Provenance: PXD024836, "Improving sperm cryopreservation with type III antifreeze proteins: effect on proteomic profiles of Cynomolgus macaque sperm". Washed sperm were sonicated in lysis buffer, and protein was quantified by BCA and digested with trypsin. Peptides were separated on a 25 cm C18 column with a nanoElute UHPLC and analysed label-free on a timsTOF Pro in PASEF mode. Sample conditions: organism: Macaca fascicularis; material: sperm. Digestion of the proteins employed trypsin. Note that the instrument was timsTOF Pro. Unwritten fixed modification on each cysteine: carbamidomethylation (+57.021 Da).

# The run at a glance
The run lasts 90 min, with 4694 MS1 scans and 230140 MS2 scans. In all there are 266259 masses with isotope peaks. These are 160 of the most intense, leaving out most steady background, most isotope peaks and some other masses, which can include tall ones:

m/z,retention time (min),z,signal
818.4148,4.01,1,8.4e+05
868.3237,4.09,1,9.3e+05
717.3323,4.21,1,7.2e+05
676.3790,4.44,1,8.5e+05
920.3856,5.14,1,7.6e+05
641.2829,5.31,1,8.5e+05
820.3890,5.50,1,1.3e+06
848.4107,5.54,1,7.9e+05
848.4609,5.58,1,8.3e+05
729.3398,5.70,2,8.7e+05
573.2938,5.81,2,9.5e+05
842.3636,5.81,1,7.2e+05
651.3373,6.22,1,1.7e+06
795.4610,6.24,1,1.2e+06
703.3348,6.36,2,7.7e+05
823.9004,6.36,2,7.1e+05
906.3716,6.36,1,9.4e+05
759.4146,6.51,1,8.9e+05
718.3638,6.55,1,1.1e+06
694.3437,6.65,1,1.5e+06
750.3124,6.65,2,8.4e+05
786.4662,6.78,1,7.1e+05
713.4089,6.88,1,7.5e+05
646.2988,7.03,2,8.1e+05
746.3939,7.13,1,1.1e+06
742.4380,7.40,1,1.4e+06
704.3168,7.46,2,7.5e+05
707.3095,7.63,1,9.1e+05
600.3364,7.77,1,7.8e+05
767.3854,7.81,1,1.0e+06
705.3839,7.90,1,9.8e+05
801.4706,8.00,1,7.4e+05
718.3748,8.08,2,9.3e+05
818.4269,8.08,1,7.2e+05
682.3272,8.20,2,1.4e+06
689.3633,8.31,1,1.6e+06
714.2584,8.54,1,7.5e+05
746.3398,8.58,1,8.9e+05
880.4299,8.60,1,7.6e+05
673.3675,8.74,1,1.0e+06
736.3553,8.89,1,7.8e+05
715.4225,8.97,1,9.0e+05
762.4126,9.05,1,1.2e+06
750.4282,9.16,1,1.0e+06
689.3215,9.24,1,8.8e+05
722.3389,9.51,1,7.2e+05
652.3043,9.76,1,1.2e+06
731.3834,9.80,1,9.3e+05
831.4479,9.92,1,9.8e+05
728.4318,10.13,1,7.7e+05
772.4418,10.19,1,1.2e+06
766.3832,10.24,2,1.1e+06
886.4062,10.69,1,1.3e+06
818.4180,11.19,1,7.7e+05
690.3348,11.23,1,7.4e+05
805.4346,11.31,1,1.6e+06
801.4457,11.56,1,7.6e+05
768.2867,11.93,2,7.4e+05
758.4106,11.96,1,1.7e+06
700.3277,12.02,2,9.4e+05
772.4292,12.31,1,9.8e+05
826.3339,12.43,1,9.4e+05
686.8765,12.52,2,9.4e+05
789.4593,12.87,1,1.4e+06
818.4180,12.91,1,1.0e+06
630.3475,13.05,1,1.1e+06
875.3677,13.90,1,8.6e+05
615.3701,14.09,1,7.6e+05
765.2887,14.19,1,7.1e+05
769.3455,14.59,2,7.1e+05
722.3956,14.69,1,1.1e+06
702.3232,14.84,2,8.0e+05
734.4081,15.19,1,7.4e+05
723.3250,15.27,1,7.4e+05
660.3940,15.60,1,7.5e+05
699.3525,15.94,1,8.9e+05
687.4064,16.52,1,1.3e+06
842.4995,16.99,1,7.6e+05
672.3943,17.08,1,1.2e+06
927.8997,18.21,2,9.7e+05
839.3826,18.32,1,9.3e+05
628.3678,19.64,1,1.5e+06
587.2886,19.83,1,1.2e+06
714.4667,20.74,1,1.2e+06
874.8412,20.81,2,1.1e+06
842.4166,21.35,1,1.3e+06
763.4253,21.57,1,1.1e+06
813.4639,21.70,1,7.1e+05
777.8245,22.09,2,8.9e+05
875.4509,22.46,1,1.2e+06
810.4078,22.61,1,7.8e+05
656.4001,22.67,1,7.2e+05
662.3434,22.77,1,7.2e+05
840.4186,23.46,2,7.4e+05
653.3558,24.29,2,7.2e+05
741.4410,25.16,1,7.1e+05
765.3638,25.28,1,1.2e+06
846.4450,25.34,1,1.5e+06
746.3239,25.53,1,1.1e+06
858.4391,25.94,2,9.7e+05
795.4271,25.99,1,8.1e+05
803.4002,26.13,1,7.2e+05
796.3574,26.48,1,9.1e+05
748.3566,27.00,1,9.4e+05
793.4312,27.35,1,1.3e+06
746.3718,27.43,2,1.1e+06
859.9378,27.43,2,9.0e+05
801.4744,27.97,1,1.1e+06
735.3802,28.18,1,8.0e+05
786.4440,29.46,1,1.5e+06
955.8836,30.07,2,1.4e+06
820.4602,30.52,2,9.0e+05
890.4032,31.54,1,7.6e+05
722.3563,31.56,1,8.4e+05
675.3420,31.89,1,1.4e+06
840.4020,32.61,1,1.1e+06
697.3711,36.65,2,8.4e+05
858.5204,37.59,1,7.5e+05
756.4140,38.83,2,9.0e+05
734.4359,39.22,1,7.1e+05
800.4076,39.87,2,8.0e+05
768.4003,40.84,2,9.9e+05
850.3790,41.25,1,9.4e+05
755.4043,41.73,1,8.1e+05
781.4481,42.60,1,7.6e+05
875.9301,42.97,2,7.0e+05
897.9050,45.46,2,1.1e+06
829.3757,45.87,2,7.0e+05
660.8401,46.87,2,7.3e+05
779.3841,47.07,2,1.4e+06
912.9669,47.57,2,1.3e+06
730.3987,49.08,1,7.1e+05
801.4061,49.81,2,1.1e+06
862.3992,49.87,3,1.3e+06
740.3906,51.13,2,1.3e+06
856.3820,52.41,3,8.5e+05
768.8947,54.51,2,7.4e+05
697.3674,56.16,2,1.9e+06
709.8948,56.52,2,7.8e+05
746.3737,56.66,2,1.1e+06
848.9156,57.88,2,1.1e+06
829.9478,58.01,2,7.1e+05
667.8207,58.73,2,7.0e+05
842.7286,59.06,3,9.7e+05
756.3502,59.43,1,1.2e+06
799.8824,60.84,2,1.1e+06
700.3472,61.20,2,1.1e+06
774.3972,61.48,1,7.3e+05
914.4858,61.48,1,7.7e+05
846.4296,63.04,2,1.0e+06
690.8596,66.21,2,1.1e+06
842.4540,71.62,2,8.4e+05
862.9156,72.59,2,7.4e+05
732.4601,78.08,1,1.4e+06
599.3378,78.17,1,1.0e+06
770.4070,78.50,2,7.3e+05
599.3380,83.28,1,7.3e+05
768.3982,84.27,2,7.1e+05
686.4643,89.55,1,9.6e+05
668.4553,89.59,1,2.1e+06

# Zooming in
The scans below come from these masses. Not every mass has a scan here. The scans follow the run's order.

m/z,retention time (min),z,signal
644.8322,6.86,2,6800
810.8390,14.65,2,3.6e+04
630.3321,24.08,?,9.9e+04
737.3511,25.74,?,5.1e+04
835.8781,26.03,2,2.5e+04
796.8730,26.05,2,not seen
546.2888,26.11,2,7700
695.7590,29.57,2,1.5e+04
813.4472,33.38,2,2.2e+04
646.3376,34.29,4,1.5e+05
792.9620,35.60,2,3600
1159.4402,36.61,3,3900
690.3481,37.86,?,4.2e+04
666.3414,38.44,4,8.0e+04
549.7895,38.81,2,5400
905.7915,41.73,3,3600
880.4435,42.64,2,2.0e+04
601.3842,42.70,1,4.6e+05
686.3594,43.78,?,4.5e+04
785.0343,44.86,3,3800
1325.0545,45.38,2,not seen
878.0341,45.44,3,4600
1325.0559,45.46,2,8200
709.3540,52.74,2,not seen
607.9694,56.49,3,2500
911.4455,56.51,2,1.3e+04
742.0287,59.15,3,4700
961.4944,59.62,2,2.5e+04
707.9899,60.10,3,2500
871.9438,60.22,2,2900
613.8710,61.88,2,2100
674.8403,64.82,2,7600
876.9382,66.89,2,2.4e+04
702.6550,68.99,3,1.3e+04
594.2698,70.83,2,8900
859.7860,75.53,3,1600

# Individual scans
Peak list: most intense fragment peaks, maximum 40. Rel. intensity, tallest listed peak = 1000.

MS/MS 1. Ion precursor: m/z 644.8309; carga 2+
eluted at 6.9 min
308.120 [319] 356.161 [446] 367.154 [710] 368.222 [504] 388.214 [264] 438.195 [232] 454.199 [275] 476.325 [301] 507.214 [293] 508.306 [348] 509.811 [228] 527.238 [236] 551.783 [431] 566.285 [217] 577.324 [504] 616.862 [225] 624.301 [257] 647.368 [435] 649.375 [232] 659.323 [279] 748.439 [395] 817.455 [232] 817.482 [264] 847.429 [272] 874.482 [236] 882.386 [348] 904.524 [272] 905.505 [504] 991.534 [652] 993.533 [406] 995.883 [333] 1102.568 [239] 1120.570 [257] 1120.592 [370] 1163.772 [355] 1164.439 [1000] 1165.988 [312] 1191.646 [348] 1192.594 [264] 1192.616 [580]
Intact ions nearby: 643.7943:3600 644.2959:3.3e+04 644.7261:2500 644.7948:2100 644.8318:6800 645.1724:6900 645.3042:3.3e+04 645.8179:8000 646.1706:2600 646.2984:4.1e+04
Putative peptide: PAESSAVAATEKK
How sure: very likely, 85%
Close rivals: n/a
Annotated peaks: {"b4-H2O": 367.154, "b5-H2O": 454.199, "y11-H2O^2": 551.783, "b7-H2O": 624.301, "y6": 647.368, "y8": 817.482, "y9": 904.524, "y10": 991.534, "y11-H2O": 1102.568, "y11": 1120.592, "y12": 1191.646}

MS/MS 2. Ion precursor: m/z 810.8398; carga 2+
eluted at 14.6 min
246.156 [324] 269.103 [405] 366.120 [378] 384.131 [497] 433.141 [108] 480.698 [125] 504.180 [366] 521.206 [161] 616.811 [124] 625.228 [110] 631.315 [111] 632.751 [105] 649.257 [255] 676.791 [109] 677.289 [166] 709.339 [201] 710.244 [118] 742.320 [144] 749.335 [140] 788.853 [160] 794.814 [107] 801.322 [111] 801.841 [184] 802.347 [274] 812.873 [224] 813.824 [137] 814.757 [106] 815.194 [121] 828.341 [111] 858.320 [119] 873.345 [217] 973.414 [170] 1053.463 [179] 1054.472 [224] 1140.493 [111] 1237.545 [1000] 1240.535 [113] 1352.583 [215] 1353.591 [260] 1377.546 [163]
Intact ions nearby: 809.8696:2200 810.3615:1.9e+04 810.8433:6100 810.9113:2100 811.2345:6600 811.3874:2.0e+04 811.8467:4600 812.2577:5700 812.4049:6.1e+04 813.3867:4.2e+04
Putative peptide: HMDPSGTFVQCDAR
How sure: near certain, 99%
Close rivals: n/a
Annotated peaks: {"y2": 246.156, "b2": 269.103, "b3-H2O": 366.120, "b3": 384.131, "y4-NH3": 504.180, "y4": 521.206, "b6": 625.228, "y5": 649.257, "y12^2": 676.791, "y12^2 13C": 677.289, "y13^2": 742.320, "precursor-H2O^2": 801.841, "precursor-H2O^2 13C": 802.347, "b8": 873.345, "y9": 1053.463, "y9 13C": 1054.472, "y10": 1140.493, "y11": 1237.545, "y12": 1352.583, "y12 13C": 1353.591}

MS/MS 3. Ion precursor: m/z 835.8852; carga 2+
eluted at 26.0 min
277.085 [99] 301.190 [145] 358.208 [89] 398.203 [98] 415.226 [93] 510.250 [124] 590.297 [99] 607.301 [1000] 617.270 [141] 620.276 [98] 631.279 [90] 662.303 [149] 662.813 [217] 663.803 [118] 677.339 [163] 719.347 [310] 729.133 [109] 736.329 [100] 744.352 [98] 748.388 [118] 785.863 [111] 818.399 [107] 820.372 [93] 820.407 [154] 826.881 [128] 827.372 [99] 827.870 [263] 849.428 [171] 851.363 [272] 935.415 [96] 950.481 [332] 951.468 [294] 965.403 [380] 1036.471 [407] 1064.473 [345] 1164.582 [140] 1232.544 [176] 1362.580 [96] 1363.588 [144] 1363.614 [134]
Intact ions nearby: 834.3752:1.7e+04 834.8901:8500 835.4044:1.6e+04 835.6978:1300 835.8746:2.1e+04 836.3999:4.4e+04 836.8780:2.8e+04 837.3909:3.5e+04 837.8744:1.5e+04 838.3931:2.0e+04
Putative peptide: RTEYWDNVPAEYK
How sure: very likely, 90%
Close rivals: n/a
Annotated peaks: {"y4": 510.250, "y5": 607.301, "b5": 736.329, "y7": 820.407, "precursor-H2O^2": 826.881, "precursor-NH3^2": 827.372, "b6": 851.363, "b7": 965.403, "a8": 1036.471, "b8": 1064.473, "b10": 1232.544}
Probable co-eluting peptide: VFVCGGVTTASDVQTK [z=2] - b6 620.276, y6 677.339, b7 719.347, y8 849.428

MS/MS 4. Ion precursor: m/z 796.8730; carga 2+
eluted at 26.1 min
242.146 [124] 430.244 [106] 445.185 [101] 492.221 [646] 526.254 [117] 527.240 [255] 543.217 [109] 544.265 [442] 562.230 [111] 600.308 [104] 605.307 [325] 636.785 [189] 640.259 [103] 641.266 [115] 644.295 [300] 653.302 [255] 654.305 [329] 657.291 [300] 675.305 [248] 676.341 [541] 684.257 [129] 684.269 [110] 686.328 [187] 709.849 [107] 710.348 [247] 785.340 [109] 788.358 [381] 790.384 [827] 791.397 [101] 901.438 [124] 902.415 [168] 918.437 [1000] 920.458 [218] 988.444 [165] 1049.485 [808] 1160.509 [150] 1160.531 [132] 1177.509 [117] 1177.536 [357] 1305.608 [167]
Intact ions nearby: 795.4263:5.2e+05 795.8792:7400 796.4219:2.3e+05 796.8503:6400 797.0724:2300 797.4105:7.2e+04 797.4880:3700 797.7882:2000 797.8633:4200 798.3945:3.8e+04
Putative peptide: SSIQQMQNAIDTEK
How sure: near certain, 99%
Close rivals: n/a
Annotated peaks: {"internal IQ": 242.146, "internal MQNA": 445.185, "y4": 492.221, "b5-H2O": 526.254, "b5-NH3": 527.240, "b5": 544.265, "y5": 605.307, "y11-H2O^2": 644.295, "y11^2": 653.302, "b6-H2O": 657.291, "b6": 675.305, "y6": 676.341, "y12^2": 709.849, "b7-H2O": 785.340, "precursor-NH3^2": 788.358, "y7": 790.384, "y8": 918.437, "b9": 988.444, "y9": 1049.485, "y10-NH3": 1160.531, "y10": 1177.536, "y11": 1305.608}

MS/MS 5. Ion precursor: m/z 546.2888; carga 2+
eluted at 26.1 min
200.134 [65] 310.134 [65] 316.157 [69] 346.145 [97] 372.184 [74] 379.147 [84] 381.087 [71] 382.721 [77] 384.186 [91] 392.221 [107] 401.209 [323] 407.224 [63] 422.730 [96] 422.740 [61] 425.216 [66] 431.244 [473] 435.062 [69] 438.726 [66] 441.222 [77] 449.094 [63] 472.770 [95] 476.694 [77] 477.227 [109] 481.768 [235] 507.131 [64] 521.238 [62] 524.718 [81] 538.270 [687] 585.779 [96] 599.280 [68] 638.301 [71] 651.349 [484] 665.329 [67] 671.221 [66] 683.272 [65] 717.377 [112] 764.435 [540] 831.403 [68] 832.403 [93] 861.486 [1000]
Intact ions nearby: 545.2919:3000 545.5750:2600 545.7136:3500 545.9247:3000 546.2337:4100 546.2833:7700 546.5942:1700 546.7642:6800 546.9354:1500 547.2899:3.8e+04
Putative peptide: ETPLLHPER
How sure: near certain, 99%
Close rivals: n/a
Annotated peaks: {"b3-H2O": 310.134, "y6^2": 382.721, "y3-NH3": 384.186, "y3": 401.209, "y7-NH3^2": 422.740, "y7^2": 431.244, "y8-H2O^2": 472.770, "y8^2": 481.768, "y4-NH3": 521.238, "y4": 538.270, "y5": 651.349, "y6": 764.435, "y7": 861.486}

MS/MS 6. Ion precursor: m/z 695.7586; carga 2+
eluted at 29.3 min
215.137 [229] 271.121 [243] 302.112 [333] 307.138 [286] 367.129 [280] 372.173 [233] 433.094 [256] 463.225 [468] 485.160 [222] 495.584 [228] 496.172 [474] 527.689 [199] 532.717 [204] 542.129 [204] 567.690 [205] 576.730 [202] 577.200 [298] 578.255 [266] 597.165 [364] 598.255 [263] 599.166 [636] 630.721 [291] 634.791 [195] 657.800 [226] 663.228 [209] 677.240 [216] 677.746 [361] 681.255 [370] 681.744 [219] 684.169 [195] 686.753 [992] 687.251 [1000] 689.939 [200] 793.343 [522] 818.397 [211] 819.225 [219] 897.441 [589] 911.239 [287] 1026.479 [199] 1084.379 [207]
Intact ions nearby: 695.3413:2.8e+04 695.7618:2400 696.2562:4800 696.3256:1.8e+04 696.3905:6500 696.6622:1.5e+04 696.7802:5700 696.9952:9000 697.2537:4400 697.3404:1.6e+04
Putative peptide: no reliable match

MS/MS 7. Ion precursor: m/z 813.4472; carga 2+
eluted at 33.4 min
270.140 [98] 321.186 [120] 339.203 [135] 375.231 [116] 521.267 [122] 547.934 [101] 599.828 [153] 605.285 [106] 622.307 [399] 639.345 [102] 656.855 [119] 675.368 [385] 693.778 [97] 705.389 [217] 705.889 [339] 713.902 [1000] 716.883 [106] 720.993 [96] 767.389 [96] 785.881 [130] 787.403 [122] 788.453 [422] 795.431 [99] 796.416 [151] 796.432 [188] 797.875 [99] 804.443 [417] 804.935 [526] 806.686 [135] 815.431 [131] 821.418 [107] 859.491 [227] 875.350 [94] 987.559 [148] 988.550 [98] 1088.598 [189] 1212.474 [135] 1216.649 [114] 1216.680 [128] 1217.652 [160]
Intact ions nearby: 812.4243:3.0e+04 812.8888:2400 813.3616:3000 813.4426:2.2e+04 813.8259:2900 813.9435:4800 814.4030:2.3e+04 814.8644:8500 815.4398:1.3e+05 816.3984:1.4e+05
Putative peptide: QAPLQTQALQTASLR
How sure: near certain, 99%
Close rivals: n/a
Annotated peaks: {"y3": 375.231, "b5-NH3": 521.267, "y11-H2O^2": 599.828, "b6-NH3": 622.307, "b6": 639.345, "y12-NH3^2": 656.855, "y6": 675.368, "y13-NH3^2": 705.389, "y13-NH3^2 13C": 705.889, "y13^2": 713.902, "b7": 767.389, "y7": 788.453, "precursor-H2O^2": 804.443, "precursor-NH3^2": 804.935, "b8-NH3": 821.418, "y8": 859.491, "y9": 987.559, "y10": 1088.598, "y11": 1216.680}

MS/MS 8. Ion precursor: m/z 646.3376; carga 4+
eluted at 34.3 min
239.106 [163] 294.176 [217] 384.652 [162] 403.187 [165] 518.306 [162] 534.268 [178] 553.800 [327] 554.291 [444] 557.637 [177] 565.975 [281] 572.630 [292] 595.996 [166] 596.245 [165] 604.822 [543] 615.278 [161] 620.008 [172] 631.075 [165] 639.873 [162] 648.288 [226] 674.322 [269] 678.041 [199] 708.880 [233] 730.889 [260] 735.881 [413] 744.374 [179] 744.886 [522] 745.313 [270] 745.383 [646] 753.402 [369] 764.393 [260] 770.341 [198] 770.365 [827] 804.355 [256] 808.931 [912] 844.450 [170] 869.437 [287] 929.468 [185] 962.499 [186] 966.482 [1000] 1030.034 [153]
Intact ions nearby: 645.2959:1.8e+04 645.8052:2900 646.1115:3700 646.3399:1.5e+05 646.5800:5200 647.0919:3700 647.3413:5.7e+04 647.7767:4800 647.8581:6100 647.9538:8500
Putative peptide: EELRPIRPDTPPSKPVAFEEFK
How sure: very likely, 90%
Close rivals: n/a
Annotated peaks: {"y2": 294.176, "b9^2": 553.800, "b13-H2O^2": 735.881, "b13^2": 744.886, "b13^2 13C": 745.383, "y6": 770.365, "b14^2": 808.931, "y7": 869.437, "y8": 966.482}

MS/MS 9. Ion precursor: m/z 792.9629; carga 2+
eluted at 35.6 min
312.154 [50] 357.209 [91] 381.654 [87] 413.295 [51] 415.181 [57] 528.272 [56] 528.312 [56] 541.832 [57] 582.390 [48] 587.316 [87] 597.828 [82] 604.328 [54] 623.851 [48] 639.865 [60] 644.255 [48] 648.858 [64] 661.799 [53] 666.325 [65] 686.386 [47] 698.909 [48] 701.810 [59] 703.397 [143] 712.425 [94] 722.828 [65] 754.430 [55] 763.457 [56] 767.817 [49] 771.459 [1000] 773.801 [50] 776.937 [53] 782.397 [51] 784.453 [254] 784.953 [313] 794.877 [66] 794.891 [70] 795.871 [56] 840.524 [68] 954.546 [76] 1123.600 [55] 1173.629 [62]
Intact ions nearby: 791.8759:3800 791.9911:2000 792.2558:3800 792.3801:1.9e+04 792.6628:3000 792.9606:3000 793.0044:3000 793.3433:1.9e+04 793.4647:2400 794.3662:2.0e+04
Putative peptide: KLAVEK[Carbamyl]GIDLTQVK
How sure: long shot, 20%
Close rivals: K[Carbamyl]LAVEKGIDLTQVK (long shot, 5%)
Annotated peaks (best match): {"y3-NH3": 357.209, "y10^2": 587.316, "y6": 703.397, "b6": 712.425, "precursor-NH3^2": 784.453, "precursor-NH3^2 13C": 784.953, "y10": 1173.629}

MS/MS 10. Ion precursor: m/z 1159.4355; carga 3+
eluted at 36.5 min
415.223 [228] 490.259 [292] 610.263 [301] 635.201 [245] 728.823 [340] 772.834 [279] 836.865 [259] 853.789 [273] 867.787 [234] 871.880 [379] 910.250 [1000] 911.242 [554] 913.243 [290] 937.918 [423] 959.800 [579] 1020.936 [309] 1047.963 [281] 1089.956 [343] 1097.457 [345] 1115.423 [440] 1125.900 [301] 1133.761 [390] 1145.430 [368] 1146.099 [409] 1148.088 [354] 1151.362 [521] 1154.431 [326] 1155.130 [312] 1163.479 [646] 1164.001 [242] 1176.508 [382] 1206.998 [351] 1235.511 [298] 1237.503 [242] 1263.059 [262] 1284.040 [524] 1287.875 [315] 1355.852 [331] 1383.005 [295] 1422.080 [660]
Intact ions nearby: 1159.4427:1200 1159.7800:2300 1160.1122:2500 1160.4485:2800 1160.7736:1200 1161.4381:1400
Putative peptide: none found

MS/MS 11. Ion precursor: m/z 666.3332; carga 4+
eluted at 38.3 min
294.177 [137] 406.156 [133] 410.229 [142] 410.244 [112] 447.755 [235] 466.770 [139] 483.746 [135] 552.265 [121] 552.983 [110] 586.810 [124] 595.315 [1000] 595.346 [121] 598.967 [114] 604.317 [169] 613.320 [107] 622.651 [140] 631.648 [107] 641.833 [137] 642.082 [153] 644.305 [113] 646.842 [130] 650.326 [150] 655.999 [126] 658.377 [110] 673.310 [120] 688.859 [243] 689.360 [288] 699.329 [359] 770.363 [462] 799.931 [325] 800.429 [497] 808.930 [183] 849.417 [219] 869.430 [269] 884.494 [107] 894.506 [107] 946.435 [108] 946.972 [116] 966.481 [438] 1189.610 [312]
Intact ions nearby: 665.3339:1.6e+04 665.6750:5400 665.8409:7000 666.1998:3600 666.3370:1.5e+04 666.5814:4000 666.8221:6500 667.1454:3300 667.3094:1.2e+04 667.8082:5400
Compared with scan 8, the neutral mass is about 79.98 Da heavier. The peaks in common include that scan's y2, y6, y7 and y8.
Putative peptide: EELRPIRPDT[Phospho]PPSKPVAFEEFK
How sure: likely, 70%
Close rivals: EELRPIRPDTPPS[Phospho]KPVAFEEFK (long shot, 10%)
Annotated peaks (best match): {"y2": 294.177, "internal FEE": 406.156, "b7^2": 447.755, "y8^2": 483.746, "y4": 552.265, "b10-H3PO4^2": 595.315, "b16^3": 631.648, "precursor-H3PO4^4": 641.833, "precursor-H3PO4^4 13C": 642.082, "b10^2": 644.305, "internal PVAFEE": 673.310, "y5": 699.329, "y6": 770.363, "b14-H3PO4^2": 799.931, "b14-H3PO4^2 13C": 800.429, "y7": 869.430, "b7": 894.506, "b16^2": 946.972, "y8": 966.481, "b10-H3PO4": 1189.610}

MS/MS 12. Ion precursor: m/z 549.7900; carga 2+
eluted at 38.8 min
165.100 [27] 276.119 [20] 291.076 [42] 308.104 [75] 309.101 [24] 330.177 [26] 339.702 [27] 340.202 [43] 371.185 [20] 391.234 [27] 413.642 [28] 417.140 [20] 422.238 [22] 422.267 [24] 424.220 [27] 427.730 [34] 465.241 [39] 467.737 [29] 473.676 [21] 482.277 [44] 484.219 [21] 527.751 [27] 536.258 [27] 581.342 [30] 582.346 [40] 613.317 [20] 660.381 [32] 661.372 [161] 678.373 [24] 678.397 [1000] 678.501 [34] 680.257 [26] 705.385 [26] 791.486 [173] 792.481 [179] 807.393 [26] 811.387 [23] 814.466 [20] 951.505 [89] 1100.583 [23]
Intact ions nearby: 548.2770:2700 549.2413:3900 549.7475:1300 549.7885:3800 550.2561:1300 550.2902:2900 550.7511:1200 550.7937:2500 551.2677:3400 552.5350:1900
Putative peptide: FCIPVHGIR
How sure: near certain, 99%
Close rivals: n/a
Annotated peaks: {"b2": 308.104, "y6^2": 339.702, "y8-NH3^2": 467.737, "y4": 482.277, "y5": 581.342, "y6-NH3": 661.372, "y6": 678.397, "y7": 791.486, "b7": 811.387, "y8": 951.505}

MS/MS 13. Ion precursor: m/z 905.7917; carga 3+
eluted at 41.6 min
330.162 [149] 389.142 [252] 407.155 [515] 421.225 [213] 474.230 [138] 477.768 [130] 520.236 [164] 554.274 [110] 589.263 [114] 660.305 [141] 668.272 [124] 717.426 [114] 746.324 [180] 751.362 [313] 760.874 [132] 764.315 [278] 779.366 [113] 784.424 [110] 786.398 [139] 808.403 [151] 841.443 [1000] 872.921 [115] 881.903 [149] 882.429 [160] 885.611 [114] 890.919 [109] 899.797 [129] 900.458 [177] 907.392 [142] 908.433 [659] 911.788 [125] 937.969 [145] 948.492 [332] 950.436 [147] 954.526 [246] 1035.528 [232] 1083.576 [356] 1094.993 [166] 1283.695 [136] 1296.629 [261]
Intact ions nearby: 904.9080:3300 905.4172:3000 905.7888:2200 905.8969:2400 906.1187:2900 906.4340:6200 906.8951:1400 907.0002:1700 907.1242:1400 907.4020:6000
Putative peptide: GTLSTTGHSTNYVLSIELPTDRPQK
How sure: toss-up, 60%
Close rivals: n/a
Annotated peaks: {"internal SIE": 330.162, "y7^2": 421.225, "y8^2": 477.768, "b11-H2O^2": 520.236, "b13^2": 660.305, "b15-H2O^2": 751.362, "y7": 841.443, "b17-NH3^2": 872.921, "precursor-H2O^3": 899.797, "b18^2": 937.969, "y8": 954.526, "y9": 1083.576}

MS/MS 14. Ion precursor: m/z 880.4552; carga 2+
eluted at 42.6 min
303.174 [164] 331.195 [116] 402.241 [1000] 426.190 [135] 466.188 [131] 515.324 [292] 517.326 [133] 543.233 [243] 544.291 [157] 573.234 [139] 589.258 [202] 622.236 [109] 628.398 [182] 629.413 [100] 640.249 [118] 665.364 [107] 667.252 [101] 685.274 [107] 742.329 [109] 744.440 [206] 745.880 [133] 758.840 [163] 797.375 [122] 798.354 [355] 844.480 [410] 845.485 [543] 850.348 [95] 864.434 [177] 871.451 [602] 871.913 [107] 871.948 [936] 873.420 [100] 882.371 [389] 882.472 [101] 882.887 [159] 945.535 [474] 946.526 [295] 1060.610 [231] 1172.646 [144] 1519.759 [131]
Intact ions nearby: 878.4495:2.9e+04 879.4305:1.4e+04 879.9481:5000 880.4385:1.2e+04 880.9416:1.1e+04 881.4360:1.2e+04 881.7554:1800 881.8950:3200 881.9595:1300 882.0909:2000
Putative peptide: QIDSGSNLTTDLIVQR
How sure: very likely, 90%
Close rivals: n/a
Annotated peaks: {"y2": 303.174, "y3": 402.241, "b4-H2O": 426.190, "y4": 515.324, "b7-NH3": 685.274, "b8-H2O": 797.375, "b8-NH3": 798.354, "y7": 844.480, "precursor-H2O^2": 871.451, "precursor-NH3^2": 871.948, "y10": 1172.646}

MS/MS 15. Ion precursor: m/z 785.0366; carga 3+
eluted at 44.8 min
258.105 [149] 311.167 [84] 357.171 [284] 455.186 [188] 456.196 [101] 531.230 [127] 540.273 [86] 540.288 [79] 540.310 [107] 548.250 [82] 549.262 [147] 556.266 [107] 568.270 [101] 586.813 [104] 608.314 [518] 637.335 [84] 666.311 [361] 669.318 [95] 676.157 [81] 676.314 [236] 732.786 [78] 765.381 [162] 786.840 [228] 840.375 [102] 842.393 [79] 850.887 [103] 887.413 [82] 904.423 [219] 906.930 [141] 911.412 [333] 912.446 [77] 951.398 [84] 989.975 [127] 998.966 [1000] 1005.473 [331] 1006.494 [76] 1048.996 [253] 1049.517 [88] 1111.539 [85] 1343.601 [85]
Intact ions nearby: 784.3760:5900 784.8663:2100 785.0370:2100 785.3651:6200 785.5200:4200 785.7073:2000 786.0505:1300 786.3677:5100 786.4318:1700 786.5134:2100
Putative peptide: EQVPSLGSNVACSLAYTEYHK
How sure: very likely, 90%
Close rivals: n/a
Annotated peaks: {"b2": 258.105, "b3": 357.171, "y9^2": 556.266, "y18^3": 666.311, "y6": 840.375, "y16^2": 906.930, "y7": 911.412, "b9": 912.446, "y18^2": 998.966, "y8-H2O": 1006.494, "y9": 1111.539}

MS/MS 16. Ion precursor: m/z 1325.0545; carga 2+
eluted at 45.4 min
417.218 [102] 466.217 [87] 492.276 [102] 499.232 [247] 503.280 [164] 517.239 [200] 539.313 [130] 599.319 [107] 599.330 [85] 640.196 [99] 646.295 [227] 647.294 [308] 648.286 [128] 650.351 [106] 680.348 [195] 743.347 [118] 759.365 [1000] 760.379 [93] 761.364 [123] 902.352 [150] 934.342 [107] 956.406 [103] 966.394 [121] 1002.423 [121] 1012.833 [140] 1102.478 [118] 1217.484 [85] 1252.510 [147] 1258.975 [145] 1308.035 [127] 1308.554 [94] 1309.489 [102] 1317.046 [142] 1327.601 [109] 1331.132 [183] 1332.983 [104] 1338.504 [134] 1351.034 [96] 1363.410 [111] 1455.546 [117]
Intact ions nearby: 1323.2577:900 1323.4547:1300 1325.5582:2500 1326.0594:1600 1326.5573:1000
Putative peptide: LACTAELPNSCNTDFDCQEYLK
How sure: toss-up, 60%
Close rivals: n/a
Annotated peaks: {"b5-H2O": 499.232, "b5": 517.239, "y5": 680.348, "b7": 759.365, "y16^2": 1002.423, "y8": 1102.478}

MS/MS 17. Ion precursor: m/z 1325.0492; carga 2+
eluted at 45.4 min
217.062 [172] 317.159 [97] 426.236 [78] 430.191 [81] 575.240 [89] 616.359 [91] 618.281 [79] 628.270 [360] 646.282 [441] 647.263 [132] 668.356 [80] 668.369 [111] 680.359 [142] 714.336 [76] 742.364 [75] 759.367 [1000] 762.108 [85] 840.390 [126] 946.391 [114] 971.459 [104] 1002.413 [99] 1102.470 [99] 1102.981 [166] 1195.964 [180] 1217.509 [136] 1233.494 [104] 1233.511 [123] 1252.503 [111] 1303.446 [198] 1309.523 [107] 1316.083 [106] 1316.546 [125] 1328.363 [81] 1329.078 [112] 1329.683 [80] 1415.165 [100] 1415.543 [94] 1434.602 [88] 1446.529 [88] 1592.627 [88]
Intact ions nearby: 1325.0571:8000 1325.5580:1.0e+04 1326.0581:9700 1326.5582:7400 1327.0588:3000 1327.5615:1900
Putative peptide: LACTAELPNSCNTDFDCQEYLK
How sure: very likely, 90%
Close rivals: n/a
Annotated peaks: {"a3": 317.159, "b6-H2O": 628.270, "b6": 646.282, "y5": 680.359, "b7": 759.367, "y6": 840.390, "y16^2": 1002.413, "y8": 1102.470, "b11": 1217.509, "precursor-NH3^2": 1316.546, "y11-NH3": 1415.543, "y12": 1592.627}

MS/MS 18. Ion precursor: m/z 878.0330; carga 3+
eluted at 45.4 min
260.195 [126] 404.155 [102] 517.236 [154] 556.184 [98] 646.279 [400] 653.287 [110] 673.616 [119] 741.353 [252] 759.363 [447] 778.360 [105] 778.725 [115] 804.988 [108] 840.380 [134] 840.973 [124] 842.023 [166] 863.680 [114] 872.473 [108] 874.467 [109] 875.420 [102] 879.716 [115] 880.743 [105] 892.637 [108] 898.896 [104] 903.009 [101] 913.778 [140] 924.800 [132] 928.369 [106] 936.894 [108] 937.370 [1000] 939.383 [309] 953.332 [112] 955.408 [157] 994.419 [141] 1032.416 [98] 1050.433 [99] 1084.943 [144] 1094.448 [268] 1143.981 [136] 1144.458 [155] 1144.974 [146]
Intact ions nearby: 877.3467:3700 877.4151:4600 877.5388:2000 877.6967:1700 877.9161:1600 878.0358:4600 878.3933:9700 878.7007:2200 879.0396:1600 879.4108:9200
Putative peptide: LACTAELPN[Ammonia-loss]SCNTDFDCQEYLK
How sure: long shot, 20%
Close rivals: LACTAELPNSCN[Ammonia-loss]TDFDCQEYLK (long shot, 20%)
Annotated peaks (best match): {"y2": 260.195, "internal ACTA": 404.155, "b5": 517.236, "b6": 646.279, "b7-H2O": 741.353, "b7": 759.363, "y6": 840.380, "y15-H2O^2": 928.369, "y15^2": 937.370, "y7": 955.408, "y18-H2O^2": 1084.943, "y19^2": 1144.458}

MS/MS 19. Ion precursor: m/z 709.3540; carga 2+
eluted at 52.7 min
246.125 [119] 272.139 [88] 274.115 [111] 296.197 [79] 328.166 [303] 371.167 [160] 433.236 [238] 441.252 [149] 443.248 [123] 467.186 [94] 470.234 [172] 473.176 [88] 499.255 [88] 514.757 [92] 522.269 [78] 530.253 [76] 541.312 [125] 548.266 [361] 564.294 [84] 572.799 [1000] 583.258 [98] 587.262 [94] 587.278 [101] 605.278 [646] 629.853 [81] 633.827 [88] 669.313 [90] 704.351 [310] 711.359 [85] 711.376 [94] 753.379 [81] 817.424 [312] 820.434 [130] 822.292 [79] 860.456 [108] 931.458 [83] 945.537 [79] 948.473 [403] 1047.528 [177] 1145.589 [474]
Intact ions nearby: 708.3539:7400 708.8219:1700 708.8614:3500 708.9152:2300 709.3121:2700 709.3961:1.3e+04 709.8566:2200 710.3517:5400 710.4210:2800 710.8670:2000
Putative peptide: SWPVMLVGN[Deamidated]AGTGK
How sure: near certain, 98%
Close rivals: n/a
Annotated peaks: {"a2": 246.125, "b2": 274.115, "internal PVM": 328.166, "b3": 371.167, "y5": 433.236, "internal PVML": 441.252, "b4": 470.234, "y6-H2O": 530.253, "y6": 548.266, "y12-NH3^2": 564.294, "y12^2": 572.799, "b5-H2O": 583.258, "y7-H2O": 587.278, "y7": 605.278, "y8": 704.351, "y9": 817.424, "y10-NH3": 931.458, "y10": 948.473, "y11": 1047.528}

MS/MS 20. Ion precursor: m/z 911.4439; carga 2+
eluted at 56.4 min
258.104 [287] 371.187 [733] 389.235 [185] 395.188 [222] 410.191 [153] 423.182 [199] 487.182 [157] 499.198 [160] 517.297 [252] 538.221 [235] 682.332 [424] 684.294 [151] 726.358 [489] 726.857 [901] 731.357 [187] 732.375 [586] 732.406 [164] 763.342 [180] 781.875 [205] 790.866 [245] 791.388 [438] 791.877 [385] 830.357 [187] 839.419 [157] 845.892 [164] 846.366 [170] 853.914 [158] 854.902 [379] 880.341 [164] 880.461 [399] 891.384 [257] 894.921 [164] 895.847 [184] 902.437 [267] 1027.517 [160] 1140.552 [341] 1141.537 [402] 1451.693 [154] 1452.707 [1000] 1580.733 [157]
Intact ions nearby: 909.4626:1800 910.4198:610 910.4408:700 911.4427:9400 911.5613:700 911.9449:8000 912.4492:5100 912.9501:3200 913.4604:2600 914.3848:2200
Putative peptide: LQEPDVNFFSQQLEK
How sure: near certain, 99%
Close rivals: n/a
Annotated peaks: {"b3": 371.187, "y3": 389.235, "y4": 517.297, "b6": 682.332, "y12^2": 726.358, "y6": 732.375, "y13-H2O^2": 781.875, "y13^2": 790.866, "y14-H2O^2": 845.892, "y14^2": 854.902, "precursor-H2O^2": 902.437, "y9": 1140.552, "y12": 1451.693, "y13": 1580.733}

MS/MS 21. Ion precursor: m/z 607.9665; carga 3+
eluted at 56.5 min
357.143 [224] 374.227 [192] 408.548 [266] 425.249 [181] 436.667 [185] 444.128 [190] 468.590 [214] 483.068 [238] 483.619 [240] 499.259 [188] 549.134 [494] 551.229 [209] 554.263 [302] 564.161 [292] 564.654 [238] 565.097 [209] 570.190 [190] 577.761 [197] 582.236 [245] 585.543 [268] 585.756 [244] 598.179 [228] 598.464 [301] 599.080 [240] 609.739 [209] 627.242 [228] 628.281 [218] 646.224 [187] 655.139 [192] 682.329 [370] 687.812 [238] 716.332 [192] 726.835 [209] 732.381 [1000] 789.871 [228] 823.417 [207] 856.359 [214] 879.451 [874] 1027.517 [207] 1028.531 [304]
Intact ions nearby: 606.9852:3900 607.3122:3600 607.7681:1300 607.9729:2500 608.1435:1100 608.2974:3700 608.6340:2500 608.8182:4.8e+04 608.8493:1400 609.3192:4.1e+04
Putative peptide: LQEPDVNFFSQQLEK
How sure: toss-up, 60%
Close rivals: n/a
Annotated peaks: {"b6": 682.329, "y6": 732.381, "y7": 879.451}

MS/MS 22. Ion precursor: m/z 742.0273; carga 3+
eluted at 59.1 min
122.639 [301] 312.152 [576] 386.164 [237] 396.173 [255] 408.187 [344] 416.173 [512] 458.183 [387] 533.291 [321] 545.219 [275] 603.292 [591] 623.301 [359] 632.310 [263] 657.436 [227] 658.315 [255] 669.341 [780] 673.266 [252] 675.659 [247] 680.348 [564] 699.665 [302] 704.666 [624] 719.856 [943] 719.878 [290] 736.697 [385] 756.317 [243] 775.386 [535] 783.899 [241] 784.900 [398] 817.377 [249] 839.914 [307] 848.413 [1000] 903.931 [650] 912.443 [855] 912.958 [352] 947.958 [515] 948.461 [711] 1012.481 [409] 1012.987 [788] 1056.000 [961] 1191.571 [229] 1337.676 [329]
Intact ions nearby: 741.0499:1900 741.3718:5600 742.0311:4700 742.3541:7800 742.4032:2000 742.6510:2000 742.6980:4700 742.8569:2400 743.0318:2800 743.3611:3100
Putative peptide: ISEAQEQTPFYHLFSEAVK
How sure: near certain, 99%
Close rivals: n/a
Annotated peaks: {"b3-H2O": 312.152, "internal QEQ": 386.164, "internal PFY": 408.187, "internal SEAQ": 416.173, "internal EAQE": 458.183, "y5": 533.291, "y16^3": 632.310, "y11^2": 669.341, "y6": 680.348, "y12^2": 719.878, "y13-NH3^2": 775.386, "y13^2": 783.899, "y14-NH3^2": 839.914, "y14^2": 848.413, "y15-NH3^2": 903.931, "y15^2": 912.443, "y16^2": 947.958, "y16^2 13C": 948.461, "y17^2": 1012.481, "y17^2 13C": 1012.987, "y18^2": 1056.000, "y11": 1337.676}

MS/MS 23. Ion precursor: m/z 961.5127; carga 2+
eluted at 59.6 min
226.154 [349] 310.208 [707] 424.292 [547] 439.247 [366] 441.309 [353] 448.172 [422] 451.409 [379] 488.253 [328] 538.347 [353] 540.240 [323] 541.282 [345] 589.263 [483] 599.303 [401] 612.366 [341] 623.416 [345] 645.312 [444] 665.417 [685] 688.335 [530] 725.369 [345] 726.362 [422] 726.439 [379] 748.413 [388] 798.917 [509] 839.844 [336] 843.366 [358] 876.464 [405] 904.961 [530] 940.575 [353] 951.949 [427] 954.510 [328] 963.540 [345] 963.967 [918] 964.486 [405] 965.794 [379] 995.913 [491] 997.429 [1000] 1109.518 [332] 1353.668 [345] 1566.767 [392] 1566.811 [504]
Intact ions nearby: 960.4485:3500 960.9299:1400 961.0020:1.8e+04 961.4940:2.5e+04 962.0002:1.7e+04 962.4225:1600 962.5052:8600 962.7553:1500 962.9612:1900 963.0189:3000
Putative peptide: LTLLQGVHQGAGFQDIPK
How sure: long shot, 35%
Close rivals: VSSLTAQLESTKEMLRK at M+1 (long shot, 15%)
Annotated peaks (best match): {"y2-H2O": 226.154, "b3-H2O": 310.208, "b4": 441.309, "y11^2": 599.303, "y13": 1353.668}

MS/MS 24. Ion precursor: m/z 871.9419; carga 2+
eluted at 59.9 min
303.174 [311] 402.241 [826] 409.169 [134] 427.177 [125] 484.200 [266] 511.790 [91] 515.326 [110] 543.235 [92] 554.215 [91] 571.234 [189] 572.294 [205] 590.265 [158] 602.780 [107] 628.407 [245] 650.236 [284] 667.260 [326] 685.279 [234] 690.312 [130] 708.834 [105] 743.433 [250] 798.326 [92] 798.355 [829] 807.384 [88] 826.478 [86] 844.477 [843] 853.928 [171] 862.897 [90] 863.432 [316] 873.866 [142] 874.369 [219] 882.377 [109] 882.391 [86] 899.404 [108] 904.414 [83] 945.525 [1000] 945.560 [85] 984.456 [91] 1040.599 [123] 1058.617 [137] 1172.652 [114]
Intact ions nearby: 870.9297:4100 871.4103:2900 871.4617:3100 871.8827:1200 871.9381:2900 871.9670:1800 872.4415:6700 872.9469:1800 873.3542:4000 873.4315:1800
Relative to scan 14, the neutral mass is about 17.03 Da lighter. The peaks in common include scan 14's y2, y3, y4, y7 and y10.
Putative peptide: [Gln->pyro-Glu]-QIDSGSNLTTDLIVQR
How sure: near certain, 99%
Close rivals: n/a
Annotated peaks: {"y2": 303.174, "y3": 402.241, "b4-H2O": 409.169, "b4": 427.177, "b5": 484.200, "y4": 515.326, "a6": 543.235, "b6-NH3": 554.215, "b6": 571.234, "y5": 628.407, "b7-H2O": 667.260, "b7": 685.279, "y6": 743.433, "b8": 798.355, "y7-H2O": 826.478, "y7": 844.477, "precursor-NH3^2": 863.432, "b9-NH3": 882.377, "b9": 899.404, "y8": 945.525, "y9-H2O": 1040.599, "y9": 1058.617, "y10": 1172.652}

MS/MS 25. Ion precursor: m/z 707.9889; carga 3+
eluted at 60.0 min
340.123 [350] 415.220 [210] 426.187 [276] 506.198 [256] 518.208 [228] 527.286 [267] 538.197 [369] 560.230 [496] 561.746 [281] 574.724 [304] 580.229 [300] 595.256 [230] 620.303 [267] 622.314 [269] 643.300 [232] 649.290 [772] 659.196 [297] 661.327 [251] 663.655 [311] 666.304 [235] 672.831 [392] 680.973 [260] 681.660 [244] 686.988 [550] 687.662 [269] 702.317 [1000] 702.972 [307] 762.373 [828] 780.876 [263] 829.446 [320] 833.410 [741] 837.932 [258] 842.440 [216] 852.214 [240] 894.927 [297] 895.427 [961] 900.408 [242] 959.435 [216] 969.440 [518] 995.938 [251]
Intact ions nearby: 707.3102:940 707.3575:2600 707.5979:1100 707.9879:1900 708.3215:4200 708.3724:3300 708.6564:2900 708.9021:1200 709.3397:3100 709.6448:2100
Putative peptide: WM[Oxidation]DLSEHGFGLALLNDCK
How sure: very likely, 90%
Close rivals: n/a
Annotated peaks: {"y4-H2O": 518.208, "b9^2": 560.230, "y5": 649.290, "y12^2": 672.831, "precursor-NH3^3": 702.317, "y6": 762.373, "y14^2": 780.876, "y7": 833.410, "y16^2": 894.927, "y17-H2O^2": 959.435}

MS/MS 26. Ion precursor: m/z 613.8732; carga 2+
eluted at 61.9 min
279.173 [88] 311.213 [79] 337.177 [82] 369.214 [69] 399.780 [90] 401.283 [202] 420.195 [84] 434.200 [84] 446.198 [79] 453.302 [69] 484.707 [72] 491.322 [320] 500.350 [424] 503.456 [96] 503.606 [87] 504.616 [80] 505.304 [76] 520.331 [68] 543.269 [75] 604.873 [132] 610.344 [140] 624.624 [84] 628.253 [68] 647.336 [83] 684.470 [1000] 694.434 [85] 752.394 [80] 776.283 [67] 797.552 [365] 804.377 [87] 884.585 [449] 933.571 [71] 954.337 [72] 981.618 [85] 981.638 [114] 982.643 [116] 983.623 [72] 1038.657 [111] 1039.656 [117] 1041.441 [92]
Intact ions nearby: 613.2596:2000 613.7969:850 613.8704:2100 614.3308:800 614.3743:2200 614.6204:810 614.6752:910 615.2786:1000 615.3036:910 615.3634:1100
Putative peptide: TSGPSLALVLLR
How sure: near certain, 99%
Close rivals: n/a
Annotated peaks: {"y3": 401.283, "y9^2": 491.322, "y4": 500.350, "b6": 543.269, "y6": 684.470, "y7": 797.552, "y8": 884.585, "y9": 981.638, "y9 13C": 982.643, "y10": 1038.657, "y10 13C": 1039.656}

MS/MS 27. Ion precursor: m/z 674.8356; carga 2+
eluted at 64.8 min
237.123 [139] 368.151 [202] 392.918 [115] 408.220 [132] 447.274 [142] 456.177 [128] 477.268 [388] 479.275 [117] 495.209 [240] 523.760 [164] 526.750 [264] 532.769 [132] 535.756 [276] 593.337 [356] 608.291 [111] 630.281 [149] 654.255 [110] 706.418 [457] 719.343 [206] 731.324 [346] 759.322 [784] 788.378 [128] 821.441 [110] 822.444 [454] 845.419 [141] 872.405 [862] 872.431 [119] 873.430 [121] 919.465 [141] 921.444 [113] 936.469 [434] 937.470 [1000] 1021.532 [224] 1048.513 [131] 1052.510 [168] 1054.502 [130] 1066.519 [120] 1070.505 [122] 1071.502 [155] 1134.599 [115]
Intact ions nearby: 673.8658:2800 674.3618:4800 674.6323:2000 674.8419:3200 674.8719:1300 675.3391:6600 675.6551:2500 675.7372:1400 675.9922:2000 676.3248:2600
Putative peptide: TYLDHEIPTLF
How sure: likely, 70%
Close rivals: n/a
Annotated peaks: {"a2": 237.123, "y4": 477.268, "b9-H2O^2": 526.750, "b9^2": 535.756, "b5": 630.281, "a6": 731.324, "b6": 759.322, "b7": 872.405, "b9": 1070.505, "b9 13C": 1071.502}

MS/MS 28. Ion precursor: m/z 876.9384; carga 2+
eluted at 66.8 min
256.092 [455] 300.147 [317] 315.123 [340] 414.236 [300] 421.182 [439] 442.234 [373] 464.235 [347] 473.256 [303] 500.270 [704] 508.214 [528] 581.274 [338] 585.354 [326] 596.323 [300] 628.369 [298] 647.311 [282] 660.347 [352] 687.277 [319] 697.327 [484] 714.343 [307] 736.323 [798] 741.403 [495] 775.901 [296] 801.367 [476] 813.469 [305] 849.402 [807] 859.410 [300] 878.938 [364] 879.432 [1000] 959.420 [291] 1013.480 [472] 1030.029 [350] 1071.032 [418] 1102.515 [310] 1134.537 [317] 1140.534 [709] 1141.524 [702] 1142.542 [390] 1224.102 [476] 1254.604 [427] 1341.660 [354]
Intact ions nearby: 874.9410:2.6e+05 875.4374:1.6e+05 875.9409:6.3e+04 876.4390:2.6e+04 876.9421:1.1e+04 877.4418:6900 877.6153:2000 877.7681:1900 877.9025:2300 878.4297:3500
Putative peptide: EGLLSLQYLDLSCNK
How sure: near certain, 99%
Close rivals: n/a
Annotated peaks: {"b3": 300.147, "y3": 421.182, "b5": 500.270, "y4": 508.214, "y6": 736.323, "b7": 741.403, "y7": 849.402, "y9": 1140.534}

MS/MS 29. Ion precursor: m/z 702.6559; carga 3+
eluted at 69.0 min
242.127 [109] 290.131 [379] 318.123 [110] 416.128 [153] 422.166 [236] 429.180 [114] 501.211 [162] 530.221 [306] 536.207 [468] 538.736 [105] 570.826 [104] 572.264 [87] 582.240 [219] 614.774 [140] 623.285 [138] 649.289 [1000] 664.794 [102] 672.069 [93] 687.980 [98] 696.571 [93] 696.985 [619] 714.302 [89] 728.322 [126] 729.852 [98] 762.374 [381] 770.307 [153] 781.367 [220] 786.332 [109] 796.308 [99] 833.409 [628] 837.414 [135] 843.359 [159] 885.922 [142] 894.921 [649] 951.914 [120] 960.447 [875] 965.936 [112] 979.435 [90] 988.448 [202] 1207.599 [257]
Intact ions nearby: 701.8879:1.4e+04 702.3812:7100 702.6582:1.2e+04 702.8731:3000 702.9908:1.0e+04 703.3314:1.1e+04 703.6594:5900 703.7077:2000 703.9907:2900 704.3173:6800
Against scan 25, this peptide measures about 16.00 Da lighter. The peaks in common include that scan's y5, y6, y7 and y16^2.
Putative peptide: WMDLSEHGFGLALLNDCK
How sure: near certain, 99%
Close rivals: n/a
Annotated peaks: {"a2": 290.131, "b2": 318.123, "y3": 422.166, "y4": 536.207, "y5": 649.289, "precursor-NH3^3": 696.985, "y6": 762.374, "y7": 833.409, "y15^2": 837.414, "y16-H2O^2": 885.922, "y16^2": 894.921, "y17^2": 960.447, "y11": 1207.599}

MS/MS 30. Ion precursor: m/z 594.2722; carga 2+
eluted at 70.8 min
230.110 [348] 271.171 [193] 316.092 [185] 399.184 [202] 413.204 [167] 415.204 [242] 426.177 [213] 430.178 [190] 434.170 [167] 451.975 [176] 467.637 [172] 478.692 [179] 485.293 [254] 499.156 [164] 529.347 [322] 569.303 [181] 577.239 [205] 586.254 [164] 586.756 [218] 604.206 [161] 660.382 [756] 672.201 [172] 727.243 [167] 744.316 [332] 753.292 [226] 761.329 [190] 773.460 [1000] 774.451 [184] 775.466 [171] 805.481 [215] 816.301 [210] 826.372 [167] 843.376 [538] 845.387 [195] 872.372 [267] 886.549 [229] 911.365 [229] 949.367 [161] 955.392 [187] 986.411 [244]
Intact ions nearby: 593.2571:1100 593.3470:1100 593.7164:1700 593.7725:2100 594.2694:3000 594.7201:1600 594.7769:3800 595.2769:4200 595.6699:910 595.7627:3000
Putative peptide: no reliable match

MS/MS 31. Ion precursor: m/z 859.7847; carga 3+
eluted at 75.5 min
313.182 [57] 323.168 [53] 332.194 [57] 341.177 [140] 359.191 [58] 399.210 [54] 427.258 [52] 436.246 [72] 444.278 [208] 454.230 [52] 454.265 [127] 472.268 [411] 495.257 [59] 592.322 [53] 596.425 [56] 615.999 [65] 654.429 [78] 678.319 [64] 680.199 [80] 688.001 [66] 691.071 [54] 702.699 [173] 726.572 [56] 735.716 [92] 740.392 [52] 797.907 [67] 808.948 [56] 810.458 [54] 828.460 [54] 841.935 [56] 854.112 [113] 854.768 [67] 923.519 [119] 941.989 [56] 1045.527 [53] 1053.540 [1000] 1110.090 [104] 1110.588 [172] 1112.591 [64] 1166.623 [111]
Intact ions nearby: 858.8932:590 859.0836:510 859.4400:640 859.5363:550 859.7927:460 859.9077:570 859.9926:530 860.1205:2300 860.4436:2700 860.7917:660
Putative peptide: TGSLLPQLSDITHYQPGDLGLVPR
How sure: very likely, 90%
Close rivals: n/a
Annotated peaks: {"b4-H2O": 341.177, "b4": 359.191, "a5": 444.278, "b5-H2O": 454.265, "b5": 472.268, "y6": 654.429, "b8": 810.458, "precursor-NH3^3": 854.112, "y9": 923.519, "y19^2": 1053.540, "y20^2": 1110.090, "y20^2 13C": 1110.588, "y21^2": 1166.623}

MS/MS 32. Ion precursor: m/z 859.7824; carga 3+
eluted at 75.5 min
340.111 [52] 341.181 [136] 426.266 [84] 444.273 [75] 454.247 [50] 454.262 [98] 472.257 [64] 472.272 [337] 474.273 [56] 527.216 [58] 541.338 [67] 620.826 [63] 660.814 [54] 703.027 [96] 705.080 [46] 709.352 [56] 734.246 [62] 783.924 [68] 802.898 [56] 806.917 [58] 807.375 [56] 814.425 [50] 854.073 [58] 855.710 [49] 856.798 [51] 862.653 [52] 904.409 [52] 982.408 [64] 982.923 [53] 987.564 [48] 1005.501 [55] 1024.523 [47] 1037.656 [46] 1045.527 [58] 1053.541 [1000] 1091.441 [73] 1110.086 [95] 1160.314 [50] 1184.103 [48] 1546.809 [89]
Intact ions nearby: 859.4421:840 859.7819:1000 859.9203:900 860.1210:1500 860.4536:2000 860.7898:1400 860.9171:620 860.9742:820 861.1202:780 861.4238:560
Same precursor as scan 31 and at about the same time. Recurring here: scan 31's b5, y19^2 and y20^2.
Putative peptide: TGSLLPQLSDITHYQPGDLGLVPR
How sure: toss-up, 60%
Close rivals: n/a
Annotated peaks: {"b4-H2O": 341.181, "b5-H2O": 454.262, "b5": 472.272, "y5": 541.338, "y19^2": 1053.541, "y20^2": 1110.086}

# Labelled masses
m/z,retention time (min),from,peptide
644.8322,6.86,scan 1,PAESSAVAATEKK
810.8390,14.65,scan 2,HMDPSGTFVQCDAR
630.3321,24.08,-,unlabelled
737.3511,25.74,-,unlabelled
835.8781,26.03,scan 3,RTEYWDNVPAEYK
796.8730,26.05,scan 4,SSIQQMQNAIDTEK
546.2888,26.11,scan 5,ETPLLHPER
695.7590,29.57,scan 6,unlabelled
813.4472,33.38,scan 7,QAPLQTQALQTASLR
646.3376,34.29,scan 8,EELRPIRPDTPPSKPVAFEEFK
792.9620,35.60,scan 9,KLAVEK[Carbamyl]GIDLTQVK (only a guess)
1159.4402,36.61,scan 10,unlabelled
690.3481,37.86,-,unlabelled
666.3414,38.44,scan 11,EELRPIRPDT[Phospho]PPSKPVAFEEFK (site uncertain)
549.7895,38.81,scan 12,FCIPVHGIR
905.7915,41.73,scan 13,GTLSTTGHSTNYVLSIELPTDRPQK (uncertain)
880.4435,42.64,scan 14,QIDSGSNLTTDLIVQR
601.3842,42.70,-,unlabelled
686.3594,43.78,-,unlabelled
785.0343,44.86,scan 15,EQVPSLGSNVACSLAYTEYHK
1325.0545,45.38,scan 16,LACTAELPNSCNTDFDCQEYLK (uncertain)
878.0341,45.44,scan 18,LACTAELPN[Ammonia-loss]SCNTDFDCQEYLK (only a guess)
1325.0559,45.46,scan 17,LACTAELPNSCNTDFDCQEYLK
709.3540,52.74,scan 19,SWPVMLVGN[Deamidated]AGTGK
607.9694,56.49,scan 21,LQEPDVNFFSQQLEK (uncertain)
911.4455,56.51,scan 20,LQEPDVNFFSQQLEK
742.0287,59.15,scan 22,ISEAQEQTPFYHLFSEAVK
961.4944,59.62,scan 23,LTLLQGVHQGAGFQDIPK (only a guess)
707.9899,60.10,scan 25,WM[Oxidation]DLSEHGFGLALLNDCK
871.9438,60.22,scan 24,[Gln->pyro-Glu]-QIDSGSNLTTDLIVQR
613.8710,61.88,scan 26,TSGPSLALVLLR
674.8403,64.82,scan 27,TYLDHEIPTLF (uncertain)
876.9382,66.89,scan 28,EGLLSLQYLDLSCNK
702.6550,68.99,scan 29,WMDLSEHGFGLALLNDCK
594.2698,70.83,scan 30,unlabelled
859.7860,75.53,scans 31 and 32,TGSLLPQLSDITHYQPGDLGLVPR